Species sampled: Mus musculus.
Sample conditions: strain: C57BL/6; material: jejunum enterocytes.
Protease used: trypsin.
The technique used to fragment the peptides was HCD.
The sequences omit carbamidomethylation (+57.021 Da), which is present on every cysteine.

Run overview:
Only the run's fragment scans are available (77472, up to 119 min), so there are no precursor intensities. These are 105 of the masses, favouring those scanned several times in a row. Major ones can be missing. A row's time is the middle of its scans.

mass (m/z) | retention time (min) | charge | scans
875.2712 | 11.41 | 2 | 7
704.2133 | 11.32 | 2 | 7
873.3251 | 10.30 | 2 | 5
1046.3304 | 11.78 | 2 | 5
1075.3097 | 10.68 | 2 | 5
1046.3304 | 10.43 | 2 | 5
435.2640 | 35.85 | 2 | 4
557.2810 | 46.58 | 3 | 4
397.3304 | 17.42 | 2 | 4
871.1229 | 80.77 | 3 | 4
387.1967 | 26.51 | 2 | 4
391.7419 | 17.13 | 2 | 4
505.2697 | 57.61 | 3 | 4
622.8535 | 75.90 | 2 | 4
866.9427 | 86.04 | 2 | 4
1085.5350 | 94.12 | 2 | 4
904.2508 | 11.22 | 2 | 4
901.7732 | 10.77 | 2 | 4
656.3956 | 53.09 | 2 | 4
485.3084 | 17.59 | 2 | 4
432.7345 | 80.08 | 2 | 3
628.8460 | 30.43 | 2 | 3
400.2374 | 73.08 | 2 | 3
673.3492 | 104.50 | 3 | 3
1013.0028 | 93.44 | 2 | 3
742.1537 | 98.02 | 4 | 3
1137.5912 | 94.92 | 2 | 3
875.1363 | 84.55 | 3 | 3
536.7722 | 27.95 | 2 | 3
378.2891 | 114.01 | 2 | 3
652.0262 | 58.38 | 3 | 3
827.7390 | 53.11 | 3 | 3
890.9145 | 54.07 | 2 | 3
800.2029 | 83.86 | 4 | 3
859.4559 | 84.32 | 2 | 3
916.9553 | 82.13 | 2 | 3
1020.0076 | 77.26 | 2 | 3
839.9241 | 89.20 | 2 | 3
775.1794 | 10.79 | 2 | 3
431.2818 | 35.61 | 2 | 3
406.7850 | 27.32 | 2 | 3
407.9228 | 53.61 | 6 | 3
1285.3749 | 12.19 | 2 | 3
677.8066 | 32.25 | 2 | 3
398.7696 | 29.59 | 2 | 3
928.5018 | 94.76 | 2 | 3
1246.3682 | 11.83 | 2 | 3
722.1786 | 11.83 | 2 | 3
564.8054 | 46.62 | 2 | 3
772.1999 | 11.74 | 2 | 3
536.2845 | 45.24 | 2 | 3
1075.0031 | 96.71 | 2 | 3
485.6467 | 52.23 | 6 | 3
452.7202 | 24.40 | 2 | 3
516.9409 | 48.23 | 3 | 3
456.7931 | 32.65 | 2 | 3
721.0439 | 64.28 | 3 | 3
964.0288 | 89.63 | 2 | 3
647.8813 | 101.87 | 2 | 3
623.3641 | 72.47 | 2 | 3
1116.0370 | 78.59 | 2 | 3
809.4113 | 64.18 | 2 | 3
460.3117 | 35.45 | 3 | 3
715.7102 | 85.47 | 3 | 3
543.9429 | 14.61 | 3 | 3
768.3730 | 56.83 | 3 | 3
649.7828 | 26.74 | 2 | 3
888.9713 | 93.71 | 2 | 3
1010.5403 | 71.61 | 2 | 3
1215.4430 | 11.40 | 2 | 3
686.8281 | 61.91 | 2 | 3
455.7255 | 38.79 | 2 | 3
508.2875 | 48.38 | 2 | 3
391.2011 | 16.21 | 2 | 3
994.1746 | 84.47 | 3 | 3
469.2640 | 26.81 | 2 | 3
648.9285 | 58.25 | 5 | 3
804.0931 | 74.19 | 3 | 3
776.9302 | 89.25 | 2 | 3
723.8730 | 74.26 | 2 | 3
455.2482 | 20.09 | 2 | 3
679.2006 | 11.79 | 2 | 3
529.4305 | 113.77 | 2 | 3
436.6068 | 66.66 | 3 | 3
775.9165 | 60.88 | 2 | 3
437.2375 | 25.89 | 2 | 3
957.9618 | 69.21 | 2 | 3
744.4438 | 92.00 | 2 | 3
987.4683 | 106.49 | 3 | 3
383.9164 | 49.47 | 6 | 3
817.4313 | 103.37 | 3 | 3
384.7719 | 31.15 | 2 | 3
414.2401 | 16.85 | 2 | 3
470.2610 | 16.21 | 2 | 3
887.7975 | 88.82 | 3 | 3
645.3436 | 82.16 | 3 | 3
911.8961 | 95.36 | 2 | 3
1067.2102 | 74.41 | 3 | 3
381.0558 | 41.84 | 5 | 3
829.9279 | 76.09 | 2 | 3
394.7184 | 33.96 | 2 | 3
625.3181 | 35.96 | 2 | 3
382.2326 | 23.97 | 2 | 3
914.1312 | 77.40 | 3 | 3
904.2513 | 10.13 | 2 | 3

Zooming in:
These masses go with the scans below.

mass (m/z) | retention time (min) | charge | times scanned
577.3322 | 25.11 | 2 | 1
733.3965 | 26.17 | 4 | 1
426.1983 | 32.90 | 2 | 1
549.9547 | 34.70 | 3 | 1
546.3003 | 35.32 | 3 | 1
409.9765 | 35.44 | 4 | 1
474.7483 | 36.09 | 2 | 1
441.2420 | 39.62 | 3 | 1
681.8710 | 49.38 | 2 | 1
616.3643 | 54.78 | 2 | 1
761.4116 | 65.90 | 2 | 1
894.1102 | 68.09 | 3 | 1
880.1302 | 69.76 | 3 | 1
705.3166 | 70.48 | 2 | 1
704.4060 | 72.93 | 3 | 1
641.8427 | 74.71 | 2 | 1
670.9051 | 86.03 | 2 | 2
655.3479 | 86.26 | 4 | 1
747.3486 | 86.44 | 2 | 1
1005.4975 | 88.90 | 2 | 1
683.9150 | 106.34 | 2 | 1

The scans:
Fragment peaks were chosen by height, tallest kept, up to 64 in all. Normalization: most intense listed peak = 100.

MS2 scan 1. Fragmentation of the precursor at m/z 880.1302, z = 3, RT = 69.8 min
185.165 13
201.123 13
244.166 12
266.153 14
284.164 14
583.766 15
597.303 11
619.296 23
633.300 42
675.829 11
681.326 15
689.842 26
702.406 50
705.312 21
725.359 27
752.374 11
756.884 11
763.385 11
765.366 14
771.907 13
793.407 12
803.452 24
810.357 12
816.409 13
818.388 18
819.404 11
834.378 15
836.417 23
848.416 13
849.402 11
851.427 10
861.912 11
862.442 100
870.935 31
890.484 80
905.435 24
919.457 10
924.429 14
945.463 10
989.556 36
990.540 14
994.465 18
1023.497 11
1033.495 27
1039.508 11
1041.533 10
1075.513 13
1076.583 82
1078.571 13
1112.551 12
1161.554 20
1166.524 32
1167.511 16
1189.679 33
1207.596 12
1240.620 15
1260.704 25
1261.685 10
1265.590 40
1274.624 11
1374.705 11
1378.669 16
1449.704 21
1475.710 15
ID: GANPGFHEAIGDVLALSVSTPAHLHK
Estimated probability: 0.90
Could also be: none found
Annotated peaks: 201.123 (internal LS), 583.766 (b12++), 633.300 (b13++), 681.326 (b14-NH3++), 689.842 (b14++), 702.406 (y6), 725.359 (b15++), 803.452 (y7), 810.357 (b8), 816.409 (b17-H2O++), 890.484 (y8), 989.556 (y9), 994.465 (b10), 1033.495 (b11-H2O), 1076.583 (y10), 1112.551 (b23-H2O++), 1166.524 (b12), 1189.679 (y11), 1260.704 (y12), 1265.590 (b13), 1378.669 (b14), 1449.704 (b15)

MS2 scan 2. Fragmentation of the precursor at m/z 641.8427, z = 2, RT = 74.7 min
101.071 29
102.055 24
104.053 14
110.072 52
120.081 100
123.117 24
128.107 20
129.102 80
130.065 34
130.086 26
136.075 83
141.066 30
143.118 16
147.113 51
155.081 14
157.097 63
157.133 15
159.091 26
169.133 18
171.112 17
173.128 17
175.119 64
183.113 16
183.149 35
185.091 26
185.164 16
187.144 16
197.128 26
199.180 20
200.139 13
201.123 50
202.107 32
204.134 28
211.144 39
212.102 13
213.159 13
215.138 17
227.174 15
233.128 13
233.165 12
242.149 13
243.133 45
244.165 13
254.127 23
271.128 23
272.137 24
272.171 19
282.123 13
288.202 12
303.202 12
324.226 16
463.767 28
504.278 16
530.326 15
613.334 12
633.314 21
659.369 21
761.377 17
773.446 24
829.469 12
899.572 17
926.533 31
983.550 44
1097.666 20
ID: [Acetyl]-AWGPGLEGGIVGK
Estimated probability: 0.85
Could also be: none found
Annotated peaks: 102.055 (imm(E)), 129.102 (y1-H2O), 130.086 (y1-NH3), 147.113 (y1), 159.091 (imm(W)), 204.134 (y2), 272.137 (a2), 282.123 (b2-H2O), 303.202 (y3), 463.767 (y10++), 530.326 (y6), 659.369 (y7), 829.469 (y9), 926.533 (y10), 983.550 (y11)

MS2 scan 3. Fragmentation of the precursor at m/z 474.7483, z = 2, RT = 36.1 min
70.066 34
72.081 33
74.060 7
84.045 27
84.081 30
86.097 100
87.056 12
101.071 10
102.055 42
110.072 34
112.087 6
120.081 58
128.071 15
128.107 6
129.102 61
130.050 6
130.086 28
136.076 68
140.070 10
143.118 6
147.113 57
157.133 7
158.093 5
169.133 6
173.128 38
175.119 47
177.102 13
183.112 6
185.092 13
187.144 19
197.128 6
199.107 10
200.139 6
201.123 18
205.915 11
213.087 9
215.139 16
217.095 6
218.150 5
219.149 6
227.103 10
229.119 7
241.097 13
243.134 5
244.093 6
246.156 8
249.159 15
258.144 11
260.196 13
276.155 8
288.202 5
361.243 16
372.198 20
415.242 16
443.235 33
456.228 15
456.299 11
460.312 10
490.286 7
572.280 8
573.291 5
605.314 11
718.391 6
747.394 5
ID: ETLDTLEK
Estimated probability: 0.90
Could also be: none found
Annotated peaks: 74.060 (imm(T)), 84.045 (imm(E-H2O)), 84.081 (imm(K-NH3)), 86.097 (imm(L/I)), 102.055 (a1), 129.102 (y1-H2O), 130.086 (y1-NH3), 147.113 (y1), 213.087 (b2-H2O), 258.144 (y2-H2O), 276.155 (y2), 490.286 (y4), 605.314 (y5), 718.391 (y6)
Apparently also in the isolation window: RTNAENEFVTIK, charge 3, m/z 474.58; its peaks: 260.196 (y2), 361.243 (y3), 372.198 (b3), 443.235 (b4), 460.312 (y4), 572.280 (b5)

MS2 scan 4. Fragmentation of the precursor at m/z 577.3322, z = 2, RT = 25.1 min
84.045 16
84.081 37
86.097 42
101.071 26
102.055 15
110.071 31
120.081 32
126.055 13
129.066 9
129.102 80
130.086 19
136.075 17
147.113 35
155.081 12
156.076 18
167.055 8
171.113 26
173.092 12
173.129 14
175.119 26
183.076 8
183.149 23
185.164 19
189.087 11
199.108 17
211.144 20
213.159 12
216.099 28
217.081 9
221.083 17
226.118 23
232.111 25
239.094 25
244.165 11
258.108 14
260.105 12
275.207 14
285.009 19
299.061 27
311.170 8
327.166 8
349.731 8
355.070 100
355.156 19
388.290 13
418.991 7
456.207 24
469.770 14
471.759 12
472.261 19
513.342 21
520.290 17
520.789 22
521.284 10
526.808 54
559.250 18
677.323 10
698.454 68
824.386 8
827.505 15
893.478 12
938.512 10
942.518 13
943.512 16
ID: TPQEPGGVLKK
Estimated probability: 0.99
Could also be: none found
Annotated peaks: 84.045 (imm(E-H2O)), 84.081 (imm(K-NH3)), 86.097 (imm(L/I)), 101.071 (imm(Q)), 102.055 (imm(E)), 129.102 (y1-H2O), 130.086 (y1-NH3), 147.113 (y1), 171.113 (a2), 199.108 (b2), 275.207 (y2), 311.170 (internal PGGV), 327.166 (b3), 349.731 (y7++), 388.290 (y3), 456.207 (b4), 469.770 (y9-NH3++), 526.808 (y10++), 698.454 (y7)

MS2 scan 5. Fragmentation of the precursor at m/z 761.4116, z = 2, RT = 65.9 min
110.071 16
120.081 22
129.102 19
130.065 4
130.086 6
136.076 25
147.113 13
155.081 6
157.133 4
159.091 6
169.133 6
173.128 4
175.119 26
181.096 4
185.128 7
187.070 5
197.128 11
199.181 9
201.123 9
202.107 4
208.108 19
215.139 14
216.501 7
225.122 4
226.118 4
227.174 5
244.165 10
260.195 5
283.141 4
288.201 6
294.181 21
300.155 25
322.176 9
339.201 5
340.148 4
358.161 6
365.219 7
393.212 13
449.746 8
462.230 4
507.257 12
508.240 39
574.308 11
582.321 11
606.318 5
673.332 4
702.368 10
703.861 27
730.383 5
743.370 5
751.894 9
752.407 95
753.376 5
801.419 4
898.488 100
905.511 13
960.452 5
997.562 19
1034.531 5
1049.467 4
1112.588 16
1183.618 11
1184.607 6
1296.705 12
ID: QPLADVPVQGGVWR
Estimated probability: 0.99
Could also be: none found
Annotated peaks: 157.133 (internal LA-CO), 159.091 (imm(W)), 169.133 (internal VP-CO), 175.119 (y1), 185.128 (internal LA), 187.070 (internal AD), 197.128 (internal VP), 208.108 (b2-H2O), 226.118 (b2), 300.155 (internal LAD), 322.176 (b3-NH3), 339.201 (b3), 393.212 (b4-NH3), 449.746 (y8++), 507.257 (b5-H2O), 508.240 (b5-NH3), 574.308 (y5), 606.318 (b6-H2O), 702.368 (y6), 752.407 (precursor-H2O++), 898.488 (y8), 997.562 (y9), 1112.588 (y10), 1183.618 (y11), 1296.705 (y12)

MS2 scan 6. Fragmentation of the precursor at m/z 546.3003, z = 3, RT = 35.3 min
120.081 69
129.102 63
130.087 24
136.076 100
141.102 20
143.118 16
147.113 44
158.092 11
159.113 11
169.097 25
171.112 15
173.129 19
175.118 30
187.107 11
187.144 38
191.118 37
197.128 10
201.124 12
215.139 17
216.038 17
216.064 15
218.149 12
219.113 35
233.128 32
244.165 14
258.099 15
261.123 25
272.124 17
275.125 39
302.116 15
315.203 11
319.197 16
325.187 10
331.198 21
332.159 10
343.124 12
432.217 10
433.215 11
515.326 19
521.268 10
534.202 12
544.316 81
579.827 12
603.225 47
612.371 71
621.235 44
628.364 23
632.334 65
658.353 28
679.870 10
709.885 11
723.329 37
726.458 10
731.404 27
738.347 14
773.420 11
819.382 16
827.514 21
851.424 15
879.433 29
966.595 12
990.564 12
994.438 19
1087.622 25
ID: FAYPAPYTTRPPKK
Estimated probability: 0.99
Could also be: none found
Annotated peaks: 120.081 (imm(F)), 129.102 (y1-H2O), 130.087 (y1-NH3), 136.076 (imm(Y)), 147.113 (y1), 191.118 (a2), 219.113 (b2), 332.159 (internal AYP), 544.316 (y9++), 579.827 (y10++), 628.364 (y11++), 709.885 (y12++), 726.458 (y6), 827.514 (y7), 990.564 (y8), 1087.622 (y9)
Apparently also in the isolation window: HHSDGSVSQSGHLQLPPVTAK, charge 4, m/z 546.28; its peaks: 218.149 (y2), 275.125 (b2), 319.197 (y3), 534.202 (b5), 612.371 (y6), 621.235 (b6), 966.595 (y9)

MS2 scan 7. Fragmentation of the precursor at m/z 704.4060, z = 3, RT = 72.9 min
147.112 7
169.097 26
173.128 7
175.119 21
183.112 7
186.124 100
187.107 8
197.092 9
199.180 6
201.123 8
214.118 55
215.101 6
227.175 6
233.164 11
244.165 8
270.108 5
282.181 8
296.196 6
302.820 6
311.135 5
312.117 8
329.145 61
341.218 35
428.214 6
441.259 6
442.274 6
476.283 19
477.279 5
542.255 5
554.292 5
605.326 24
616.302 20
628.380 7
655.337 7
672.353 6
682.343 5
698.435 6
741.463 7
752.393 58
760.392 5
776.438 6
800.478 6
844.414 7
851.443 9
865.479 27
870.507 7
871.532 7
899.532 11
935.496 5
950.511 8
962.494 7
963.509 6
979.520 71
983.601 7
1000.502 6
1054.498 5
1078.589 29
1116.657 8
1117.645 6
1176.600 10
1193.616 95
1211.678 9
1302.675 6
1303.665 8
ID: VTIPALASQNPAIHPFIPPK
Estimated probability: 0.90
Could also be: none found
Annotated peaks: 147.112 (y1), 173.128 (a2), 183.112 (b2-H2O), 201.123 (b2), 244.165 (y2), 296.196 (b3-H2O), 341.218 (y3), 1116.657 (y10)
Apparently also in the isolation window: NVDVNLFESTIR, charge 2, m/z 703.87; its peaks: 175.119 (y1), 214.118 (b2), 329.145 (b3), 428.214 (b4), 476.283 (y4), 542.255 (b5), 605.326 (y5), 655.337 (b6), 752.393 (y6), 865.479 (y7), 979.520 (y8), 1078.589 (y9), 1193.616 (y10)

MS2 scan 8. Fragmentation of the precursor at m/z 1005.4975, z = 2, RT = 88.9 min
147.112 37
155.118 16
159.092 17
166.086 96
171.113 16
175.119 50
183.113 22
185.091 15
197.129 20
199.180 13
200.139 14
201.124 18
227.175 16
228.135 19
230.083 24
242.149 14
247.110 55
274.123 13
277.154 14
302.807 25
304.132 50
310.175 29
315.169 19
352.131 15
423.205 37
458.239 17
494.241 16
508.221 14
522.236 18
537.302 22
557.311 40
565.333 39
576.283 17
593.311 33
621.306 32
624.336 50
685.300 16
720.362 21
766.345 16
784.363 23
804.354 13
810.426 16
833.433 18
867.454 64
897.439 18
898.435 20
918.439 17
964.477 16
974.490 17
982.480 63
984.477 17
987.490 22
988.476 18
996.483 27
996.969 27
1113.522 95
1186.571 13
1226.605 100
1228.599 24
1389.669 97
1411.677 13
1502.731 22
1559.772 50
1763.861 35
ID: VM[Oxidation]GFGLYLMDGSVSNIYK
Estimated probability: 0.90
Could also be: none found
Annotated peaks: 147.112 (y1), 171.113 (internal GL), 183.113 (b2-CH4SO), 200.139 (internal NI-CO), 228.135 (internal NI), 247.110 (b2), 277.154 (internal LY), 304.132 (b3), 310.175 (y2), 352.131 (internal M[Oxidation]GF), 508.221 (b5), 537.302 (y4), 593.311 (a6), 621.306 (b6), 624.336 (y5), 784.363 (b7), 810.426 (y7), 867.454 (y8), 964.477 (y9-H2O), 982.480 (y9), 996.483 (precursor-H2O++), 996.969 (precursor-NH3++), 1113.522 (y10), 1226.605 (y11), 1389.669 (y12), 1559.772 (y14), 1763.861 (y16)

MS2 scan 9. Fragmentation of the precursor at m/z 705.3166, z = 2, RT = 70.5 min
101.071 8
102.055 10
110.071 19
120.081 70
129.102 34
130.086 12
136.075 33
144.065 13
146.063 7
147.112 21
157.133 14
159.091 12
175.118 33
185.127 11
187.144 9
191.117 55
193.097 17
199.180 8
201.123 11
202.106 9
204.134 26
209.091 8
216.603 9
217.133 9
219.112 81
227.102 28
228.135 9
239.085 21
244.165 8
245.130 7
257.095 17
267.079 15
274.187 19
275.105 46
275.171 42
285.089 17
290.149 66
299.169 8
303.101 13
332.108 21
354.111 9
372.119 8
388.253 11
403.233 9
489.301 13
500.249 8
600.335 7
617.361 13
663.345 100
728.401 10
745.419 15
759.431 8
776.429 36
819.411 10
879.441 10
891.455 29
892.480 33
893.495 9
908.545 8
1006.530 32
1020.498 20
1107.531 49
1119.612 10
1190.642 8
ID: [Delta:H(2)C(2)]-EM[Oxidation]SEDLPYEVR
Estimated probability: 0.85
Could also be: none found
Annotated peaks: 102.055 (imm(E)), 136.075 (imm(Y)), 175.118 (y1), 274.187 (y2), 275.105 (a2), 285.089 (b2-H2O), 303.101 (b2), 332.108 (internal SED), 372.119 (b3-H2O), 403.233 (y3), 663.345 (y5), 776.429 (y6), 891.455 (y7), 1020.498 (y8), 1107.531 (y9)

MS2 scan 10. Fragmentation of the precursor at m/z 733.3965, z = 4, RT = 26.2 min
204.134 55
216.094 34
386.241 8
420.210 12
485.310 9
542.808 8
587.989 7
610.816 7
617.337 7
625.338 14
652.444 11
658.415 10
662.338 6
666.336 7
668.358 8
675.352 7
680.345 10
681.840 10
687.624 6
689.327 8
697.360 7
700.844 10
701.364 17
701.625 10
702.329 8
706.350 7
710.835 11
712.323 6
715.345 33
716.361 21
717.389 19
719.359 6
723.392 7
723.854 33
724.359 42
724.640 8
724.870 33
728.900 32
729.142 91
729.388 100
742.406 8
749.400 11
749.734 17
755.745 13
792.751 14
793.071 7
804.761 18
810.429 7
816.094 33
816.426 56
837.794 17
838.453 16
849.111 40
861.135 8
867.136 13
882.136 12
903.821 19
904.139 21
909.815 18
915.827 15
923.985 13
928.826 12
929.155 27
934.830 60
ID: KGTVVAEKDRPHEGTRPVHAVFVSEGK
Estimated probability: 0.99
Could also be: none found
Annotated peaks: 204.134 (y2), 386.241 (b4), 420.210 (y4), 485.310 (b5), 542.808 (b10++), 587.989 (b16+++), 668.358 (y18+++), 728.900 (precursor-H2O++++), 729.142 (precursor-NH3++++), 729.388 (precursor-NH3++++ isotope), 742.406 (y14++), 749.400 (y20+++), 749.734 (y20+++ isotope), 755.745 (b21+++), 804.761 (b22+++), 816.094 (y22+++), 816.426 (y22+++ isotope), 837.794 (b23+++), 849.111 (y23+++), 882.136 (y24+++), 909.815 (b25+++), 915.827 (y25+++), 923.985 (y17++), 928.826 (b26+++), 929.155 (b26+++ isotope), 934.830 (y26+++)

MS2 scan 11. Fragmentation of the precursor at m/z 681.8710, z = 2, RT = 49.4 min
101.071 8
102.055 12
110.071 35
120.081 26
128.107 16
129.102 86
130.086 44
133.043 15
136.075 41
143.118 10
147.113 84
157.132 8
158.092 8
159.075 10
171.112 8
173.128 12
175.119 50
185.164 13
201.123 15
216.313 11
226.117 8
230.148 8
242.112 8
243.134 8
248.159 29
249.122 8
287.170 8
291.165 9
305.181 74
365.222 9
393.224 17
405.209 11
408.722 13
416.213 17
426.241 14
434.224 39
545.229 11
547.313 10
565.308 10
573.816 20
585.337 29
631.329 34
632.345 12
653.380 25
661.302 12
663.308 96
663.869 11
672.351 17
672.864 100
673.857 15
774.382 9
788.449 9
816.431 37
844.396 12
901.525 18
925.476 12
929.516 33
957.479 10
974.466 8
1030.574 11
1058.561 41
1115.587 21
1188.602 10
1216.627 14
ID: [Acetyl]-LNRLNYIEGTK
Estimated probability: 0.75
Could also be: none found
Annotated peaks: 102.055 (imm(E)), 128.107 (a1), 129.102 (y1-H2O), 130.086 (y1-NH3), 136.075 (imm(Y)), 147.113 (y1), 159.075 (internal GT), 230.148 (y2-H2O), 243.134 (internal IE), 248.159 (y2), 287.170 (y3-H2O), 305.181 (y3), 408.722 (b6++), 416.213 (y4-H2O), 426.241 (b3), 434.224 (y4), 547.313 (y5), 653.380 (b5), 672.864 (precursor-H2O++), 816.431 (b6), 901.525 (a7), 929.516 (b7), 1058.561 (b8), 1115.587 (b9), 1216.627 (b10)

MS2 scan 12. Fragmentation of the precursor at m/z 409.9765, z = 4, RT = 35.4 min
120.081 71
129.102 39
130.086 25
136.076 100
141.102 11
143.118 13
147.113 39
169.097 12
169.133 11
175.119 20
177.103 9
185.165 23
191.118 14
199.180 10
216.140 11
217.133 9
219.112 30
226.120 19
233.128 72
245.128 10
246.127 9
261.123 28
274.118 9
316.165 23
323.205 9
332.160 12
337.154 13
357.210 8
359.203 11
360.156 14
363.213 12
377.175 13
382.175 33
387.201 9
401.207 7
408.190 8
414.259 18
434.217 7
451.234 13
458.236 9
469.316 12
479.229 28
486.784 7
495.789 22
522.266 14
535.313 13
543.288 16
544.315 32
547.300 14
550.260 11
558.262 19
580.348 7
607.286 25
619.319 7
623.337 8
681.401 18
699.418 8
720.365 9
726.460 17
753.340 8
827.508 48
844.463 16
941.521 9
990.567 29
The same neutral mass as scan 6, at another charge and at about the same time. The peaks in common include scan 6's b2, y1, y6, y7, y8 and y9++.
ID: FAYPAPYTTRPPKK
Estimated probability: 0.99
Could also be: none found
Annotated peaks: 120.081 (imm(F)), 129.102 (y1-H2O), 130.086 (y1-NH3), 136.076 (imm(Y)), 141.102 (internal PA-CO), 147.113 (y1), 169.097 (internal PA), 191.118 (a2), 219.112 (b2), 233.128 (internal YP-CO), 261.123 (internal YP), 323.205 (internal PPK), 332.160 (internal AYP), 359.203 (internal TTR), 363.213 (y9+++), 382.175 (b3), 414.259 (y7++), 451.234 (a4), 469.316 (y4), 479.229 (b4), 486.784 (y8-H2O++), 495.789 (y8++), 522.266 (a5), 535.313 (y9-H2O++), 544.315 (y9++), 550.260 (b5), 619.319 (internal PYTTR), 726.460 (y6), 827.508 (y7), 990.567 (y8)

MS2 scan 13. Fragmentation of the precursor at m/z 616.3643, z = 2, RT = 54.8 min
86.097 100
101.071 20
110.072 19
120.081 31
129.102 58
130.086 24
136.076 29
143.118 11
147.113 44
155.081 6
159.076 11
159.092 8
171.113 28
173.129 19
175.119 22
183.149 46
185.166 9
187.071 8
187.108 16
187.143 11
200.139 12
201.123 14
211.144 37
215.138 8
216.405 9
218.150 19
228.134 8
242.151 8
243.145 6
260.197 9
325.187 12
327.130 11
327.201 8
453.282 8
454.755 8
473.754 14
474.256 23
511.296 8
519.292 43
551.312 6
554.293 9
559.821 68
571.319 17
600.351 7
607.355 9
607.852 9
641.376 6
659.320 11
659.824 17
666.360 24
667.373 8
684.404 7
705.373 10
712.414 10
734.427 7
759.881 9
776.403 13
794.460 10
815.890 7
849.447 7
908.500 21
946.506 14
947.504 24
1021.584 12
ID: LPLNKFPGFAK
Estimated probability: 0.99
Could also be: none found
Annotated peaks: 86.097 (imm(L/I)), 120.081 (imm(F)), 129.102 (y1-H2O), 130.086 (y1-NH3), 147.113 (y1), 155.081 (internal PG), 183.149 (a2), 200.139 (y2-H2O), 201.123 (y2-NH3), 211.144 (b2), 218.150 (y2), 228.134 (internal LN), 243.145 (internal NK), 325.187 (internal PLN), 453.282 (internal PLNK), 454.755 (y8++), 511.296 (y9++), 519.292 (y5), 551.312 (y10-NH3++), 559.821 (y10++), 600.351 (internal PLNKF), 607.355 (precursor-H2O++), 607.852 (precursor-NH3++), 666.360 (y6), 794.460 (y7), 908.500 (y8), 1021.584 (y9)

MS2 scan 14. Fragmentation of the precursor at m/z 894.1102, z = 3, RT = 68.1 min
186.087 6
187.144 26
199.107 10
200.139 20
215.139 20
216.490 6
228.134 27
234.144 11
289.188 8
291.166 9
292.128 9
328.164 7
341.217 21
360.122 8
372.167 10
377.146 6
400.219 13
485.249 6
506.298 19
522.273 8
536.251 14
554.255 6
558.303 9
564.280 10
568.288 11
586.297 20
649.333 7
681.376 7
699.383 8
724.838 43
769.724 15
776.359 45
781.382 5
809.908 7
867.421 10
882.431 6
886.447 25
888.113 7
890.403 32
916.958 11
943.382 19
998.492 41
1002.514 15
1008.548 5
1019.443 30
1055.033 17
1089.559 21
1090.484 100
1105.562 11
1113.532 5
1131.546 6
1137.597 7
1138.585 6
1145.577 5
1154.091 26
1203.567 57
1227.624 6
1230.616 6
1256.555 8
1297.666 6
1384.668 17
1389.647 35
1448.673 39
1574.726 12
ID: EPFPTIYVDSQKENERWDVISK
Estimated probability: 0.90
Could also be: none found
Annotated peaks: 199.107 (a2), 215.139 (y4-NH3++), 234.144 (y2), 554.255 (b5-H2O), 769.724 (y19+++), 809.908 (y13++), 867.421 (y14++), 888.113 (precursor-H2O+++), 916.958 (y15++), 998.492 (y16++), 1055.033 (y17++), 1105.562 (y18++), 1131.546 (b10-H2O), 1145.577 (y19-NH3++), 1154.091 (y19++), 1227.624 (y20++)
Apparently also in the isolation window: TLGQWIAENPDCLGSK, charge 2, m/z 894.93; its peaks: 291.166 (y3), 400.219 (b4), 564.280 (y5), 586.297 (b5), 699.383 (b6), 776.359 (y7), 890.403 (y8), 1019.443 (y9), 1090.484 (y10), 1203.567 (y11), 1389.647 (y12), 1574.726 (y14)

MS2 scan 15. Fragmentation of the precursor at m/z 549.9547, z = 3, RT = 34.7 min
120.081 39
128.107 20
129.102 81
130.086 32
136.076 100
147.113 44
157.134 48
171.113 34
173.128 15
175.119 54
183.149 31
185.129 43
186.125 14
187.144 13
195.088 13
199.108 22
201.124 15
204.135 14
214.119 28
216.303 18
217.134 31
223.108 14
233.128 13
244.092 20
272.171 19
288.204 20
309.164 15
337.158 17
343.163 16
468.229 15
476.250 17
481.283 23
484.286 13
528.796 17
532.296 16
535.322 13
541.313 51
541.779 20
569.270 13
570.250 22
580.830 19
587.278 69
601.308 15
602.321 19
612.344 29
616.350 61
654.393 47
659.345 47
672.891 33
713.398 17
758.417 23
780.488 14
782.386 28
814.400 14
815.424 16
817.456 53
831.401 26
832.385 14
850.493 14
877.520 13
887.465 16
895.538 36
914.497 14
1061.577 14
ID: KDQSQPFYLGHTVK
Estimated probability: 0.90
Could also be: none found
Annotated peaks: 120.081 (imm(F)), 129.102 (y1-H2O), 130.086 (y1-NH3), 136.076 (imm(Y)), 147.113 (y1), 484.286 (y4), 541.313 (y5), 569.270 (b5-H2O), 570.250 (b5-NH3), 587.278 (b5), 654.393 (y6), 817.456 (y7), 831.401 (b7), 1061.577 (y9)
Apparently also in the isolation window: VNEVGVDVNR, charge 2, m/z 550.79; its peaks: 175.119 (y1), 214.119 (b2), 343.163 (b3), 602.321 (y5), 659.345 (y6), 758.417 (y7)

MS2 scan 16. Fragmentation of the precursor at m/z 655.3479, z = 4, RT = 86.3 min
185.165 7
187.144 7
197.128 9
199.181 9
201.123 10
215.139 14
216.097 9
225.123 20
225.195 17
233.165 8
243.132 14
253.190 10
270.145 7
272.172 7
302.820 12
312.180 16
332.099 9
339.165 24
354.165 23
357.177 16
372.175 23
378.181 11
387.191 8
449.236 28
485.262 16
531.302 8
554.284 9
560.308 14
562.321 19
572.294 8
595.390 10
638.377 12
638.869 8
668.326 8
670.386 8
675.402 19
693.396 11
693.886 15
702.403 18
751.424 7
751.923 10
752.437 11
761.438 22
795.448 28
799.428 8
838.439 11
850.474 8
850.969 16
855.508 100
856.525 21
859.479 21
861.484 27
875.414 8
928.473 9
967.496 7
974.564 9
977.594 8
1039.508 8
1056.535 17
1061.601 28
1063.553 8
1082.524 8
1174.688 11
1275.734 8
ID: [Acetyl]-LSELSNSQQSVQTLSLWLIHHR
Estimated probability: 0.85
Could also be: none found
Annotated peaks: 201.123 (internal LS), 215.139 (a2), 216.097 (internal SQ), 225.123 (y3++), 243.132 (b2), 312.180 (y2), 354.165 (b3-H2O), 372.175 (b3), 449.236 (y3), 485.262 (b4), 531.302 (y8++), 554.284 (b5-H2O), 562.321 (y4), 572.294 (b5), 638.377 (y10++), 668.326 (b6-H2O), 675.402 (y5), 693.396 (y11-H2O++), 693.886 (y11-NH3++), 702.403 (y11++), 751.923 (y12++), 795.448 (y13++), 850.474 (y14-H2O++), 850.969 (y14-NH3++), 859.479 (y14++), 861.484 (y6), 974.564 (y7), 1061.601 (y8), 1174.688 (y9), 1275.734 (y10)

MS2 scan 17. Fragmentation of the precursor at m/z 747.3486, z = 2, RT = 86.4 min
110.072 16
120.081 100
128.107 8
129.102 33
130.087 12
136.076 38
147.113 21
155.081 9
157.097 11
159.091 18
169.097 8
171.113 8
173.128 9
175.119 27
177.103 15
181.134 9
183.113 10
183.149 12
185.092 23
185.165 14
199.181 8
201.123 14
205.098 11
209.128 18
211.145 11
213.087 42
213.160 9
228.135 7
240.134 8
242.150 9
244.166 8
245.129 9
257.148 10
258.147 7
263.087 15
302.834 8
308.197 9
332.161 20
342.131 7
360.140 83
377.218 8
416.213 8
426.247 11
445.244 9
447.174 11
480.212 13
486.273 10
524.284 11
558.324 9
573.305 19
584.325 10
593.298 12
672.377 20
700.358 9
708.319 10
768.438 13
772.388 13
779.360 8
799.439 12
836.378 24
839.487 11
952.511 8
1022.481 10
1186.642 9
ID: SPFLQVFNNSPDE
Estimated probability: 0.99
Could also be: none found
Annotated peaks: 120.081 (imm(F)), 157.097 (a2), 185.092 (b2), 263.087 (y2), 332.161 (b3), 342.131 (y3-H2O), 360.140 (y3), 445.244 (b4), 447.174 (y4), 486.273 (internal PFLQ), 573.305 (b5), 672.377 (b6)

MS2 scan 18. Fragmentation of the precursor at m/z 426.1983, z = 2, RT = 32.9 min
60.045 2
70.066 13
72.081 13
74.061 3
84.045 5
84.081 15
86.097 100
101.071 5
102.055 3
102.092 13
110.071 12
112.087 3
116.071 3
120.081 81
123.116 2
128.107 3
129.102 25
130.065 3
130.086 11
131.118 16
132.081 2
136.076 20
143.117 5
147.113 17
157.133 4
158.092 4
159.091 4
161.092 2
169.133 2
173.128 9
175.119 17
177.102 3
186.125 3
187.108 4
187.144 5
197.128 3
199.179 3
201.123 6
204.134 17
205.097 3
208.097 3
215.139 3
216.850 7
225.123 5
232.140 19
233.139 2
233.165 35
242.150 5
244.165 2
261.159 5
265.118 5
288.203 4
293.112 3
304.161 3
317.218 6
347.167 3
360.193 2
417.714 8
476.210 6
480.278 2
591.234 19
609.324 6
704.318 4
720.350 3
ID: FLDEDGR
Estimated probability: 0.99
Could also be: none found
Annotated peaks: 84.045 (imm(E-H2O)), 86.097 (imm(L/I)), 102.055 (imm(E)), 112.087 (imm(R-NH3)), 120.081 (imm(F)), 158.092 (y1-NH3), 175.119 (y1), 232.140 (y2), 233.165 (a2), 261.159 (b2), 347.167 (y3), 476.210 (y4), 591.234 (y5), 704.318 (y6)

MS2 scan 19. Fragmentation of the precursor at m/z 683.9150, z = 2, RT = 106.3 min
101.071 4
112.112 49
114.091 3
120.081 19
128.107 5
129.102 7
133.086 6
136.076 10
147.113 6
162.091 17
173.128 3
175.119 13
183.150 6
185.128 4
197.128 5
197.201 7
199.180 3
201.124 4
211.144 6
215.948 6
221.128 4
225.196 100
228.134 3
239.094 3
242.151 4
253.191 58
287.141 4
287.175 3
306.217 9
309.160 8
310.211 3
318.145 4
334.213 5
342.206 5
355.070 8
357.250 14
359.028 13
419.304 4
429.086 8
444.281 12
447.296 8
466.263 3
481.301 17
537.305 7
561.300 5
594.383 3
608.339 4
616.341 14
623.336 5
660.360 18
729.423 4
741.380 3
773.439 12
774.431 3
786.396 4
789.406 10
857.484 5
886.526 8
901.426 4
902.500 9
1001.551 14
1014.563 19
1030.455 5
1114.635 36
ID: [Delta:H(2)C(2)]-IILDLISESPIK
Estimated probability: 0.75
Could also be: none found
Annotated peaks: 112.112 (a1), 129.102 (y1-H2O), 147.113 (y1), 173.128 (internal IS-CO), 183.150 (internal PI-CO), 201.124 (internal IS), 211.144 (internal PI), 225.196 (a2), 253.191 (b2), 357.250 (y3), 444.281 (y4), 481.301 (b4), 594.383 (b5), 660.360 (y6), 773.439 (y7), 886.526 (y8), 1001.551 (y9), 1114.635 (y10)

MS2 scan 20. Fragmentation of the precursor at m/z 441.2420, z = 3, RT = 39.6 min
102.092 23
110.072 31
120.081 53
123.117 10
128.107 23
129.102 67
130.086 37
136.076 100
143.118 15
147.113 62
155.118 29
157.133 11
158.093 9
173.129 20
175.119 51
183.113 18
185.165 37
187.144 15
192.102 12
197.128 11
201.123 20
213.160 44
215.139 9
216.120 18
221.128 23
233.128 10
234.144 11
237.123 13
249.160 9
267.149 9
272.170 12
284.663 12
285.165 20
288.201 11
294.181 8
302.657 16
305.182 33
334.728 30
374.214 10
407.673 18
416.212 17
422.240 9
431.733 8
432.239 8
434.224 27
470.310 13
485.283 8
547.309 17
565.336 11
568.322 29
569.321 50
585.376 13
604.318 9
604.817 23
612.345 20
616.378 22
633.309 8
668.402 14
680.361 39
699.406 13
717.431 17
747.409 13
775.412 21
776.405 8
ID: LNRLN[Deamidated]YIEGTK
Estimated probability: 0.60
Could also be: LN[Deamidated]RLNYIEGTK (0.35)
Annotated peaks for the leading candidate: 129.102 (y1-H2O), 130.086 (y1-NH3), 136.076 (imm(Y)), 147.113 (y1), 305.182 (y3), 416.212 (y4-H2O), 434.224 (y4), 547.309 (y5), 604.817 (y10++), 612.345 (b5), 747.409 (a6), 775.412 (b6)

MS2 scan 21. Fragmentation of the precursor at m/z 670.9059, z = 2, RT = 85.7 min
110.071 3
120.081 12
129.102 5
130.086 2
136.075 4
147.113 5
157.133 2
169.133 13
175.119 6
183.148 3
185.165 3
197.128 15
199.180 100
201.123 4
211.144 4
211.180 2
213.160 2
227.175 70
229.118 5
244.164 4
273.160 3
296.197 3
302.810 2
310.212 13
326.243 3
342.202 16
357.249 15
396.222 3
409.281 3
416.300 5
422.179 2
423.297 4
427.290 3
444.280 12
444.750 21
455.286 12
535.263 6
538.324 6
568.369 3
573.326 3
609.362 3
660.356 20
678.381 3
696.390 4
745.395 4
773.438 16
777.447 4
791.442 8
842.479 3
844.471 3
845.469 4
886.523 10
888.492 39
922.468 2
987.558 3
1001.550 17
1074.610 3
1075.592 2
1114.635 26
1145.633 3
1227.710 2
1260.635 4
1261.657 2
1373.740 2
ID: IILDLISESPIK
Estimated probability: 0.99
Could also be: none found
Annotated peaks: 129.102 (y1-H2O), 130.086 (y1-NH3), 147.113 (y1), 183.148 (internal PI-CO), 199.180 (a2), 201.123 (internal IS), 211.144 (internal PI), 227.175 (b2), 229.118 (internal LD), 342.202 (internal ILD), 357.249 (y3), 427.290 (a4), 444.280 (y4), 455.286 (b4), 568.369 (b5), 573.326 (y5), 660.356 (y6), 773.438 (y7), 886.523 (y8), 1001.550 (y9), 1114.635 (y10), 1227.710 (y11)

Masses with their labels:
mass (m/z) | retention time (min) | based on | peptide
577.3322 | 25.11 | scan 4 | TPQEPGGVLKK
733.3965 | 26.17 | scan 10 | KGTVVAEKDRPHEGTRPVHAVFVSEGK
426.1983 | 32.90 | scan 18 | FLDEDGR
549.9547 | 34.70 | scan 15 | KDQSQPFYLGHTVK
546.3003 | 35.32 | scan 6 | FAYPAPYTTRPPKK
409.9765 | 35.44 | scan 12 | FAYPAPYTTRPPKK
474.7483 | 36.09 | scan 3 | ETLDTLEK
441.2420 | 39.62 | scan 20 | LNRLN[Deamidated]YIEGTK (site uncertain)
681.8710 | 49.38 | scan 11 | [Acetyl]-LNRLNYIEGTK (uncertain)
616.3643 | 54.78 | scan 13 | LPLNKFPGFAK
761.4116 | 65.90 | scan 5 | QPLADVPVQGGVWR
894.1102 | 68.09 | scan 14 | EPFPTIYVDSQKENERWDVISK
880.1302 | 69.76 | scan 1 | GANPGFHEAIGDVLALSVSTPAHLHK
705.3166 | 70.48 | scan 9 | [Delta:H(2)C(2)]-EM[Oxidation]SEDLPYEVR
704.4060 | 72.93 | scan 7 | VTIPALASQNPAIHPFIPPK
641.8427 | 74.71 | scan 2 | [Acetyl]-AWGPGLEGGIVGK
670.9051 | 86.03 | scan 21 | IILDLISESPIK
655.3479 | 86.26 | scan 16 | [Acetyl]-LSELSNSQQSVQTLSLWLIHHR
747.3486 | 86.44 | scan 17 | SPFLQVFNNSPDE
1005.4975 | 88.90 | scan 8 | VM[Oxidation]GFGLYLMDGSVSNIYK
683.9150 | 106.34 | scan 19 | [Delta:H(2)C(2)]-IILDLISESPIK (uncertain)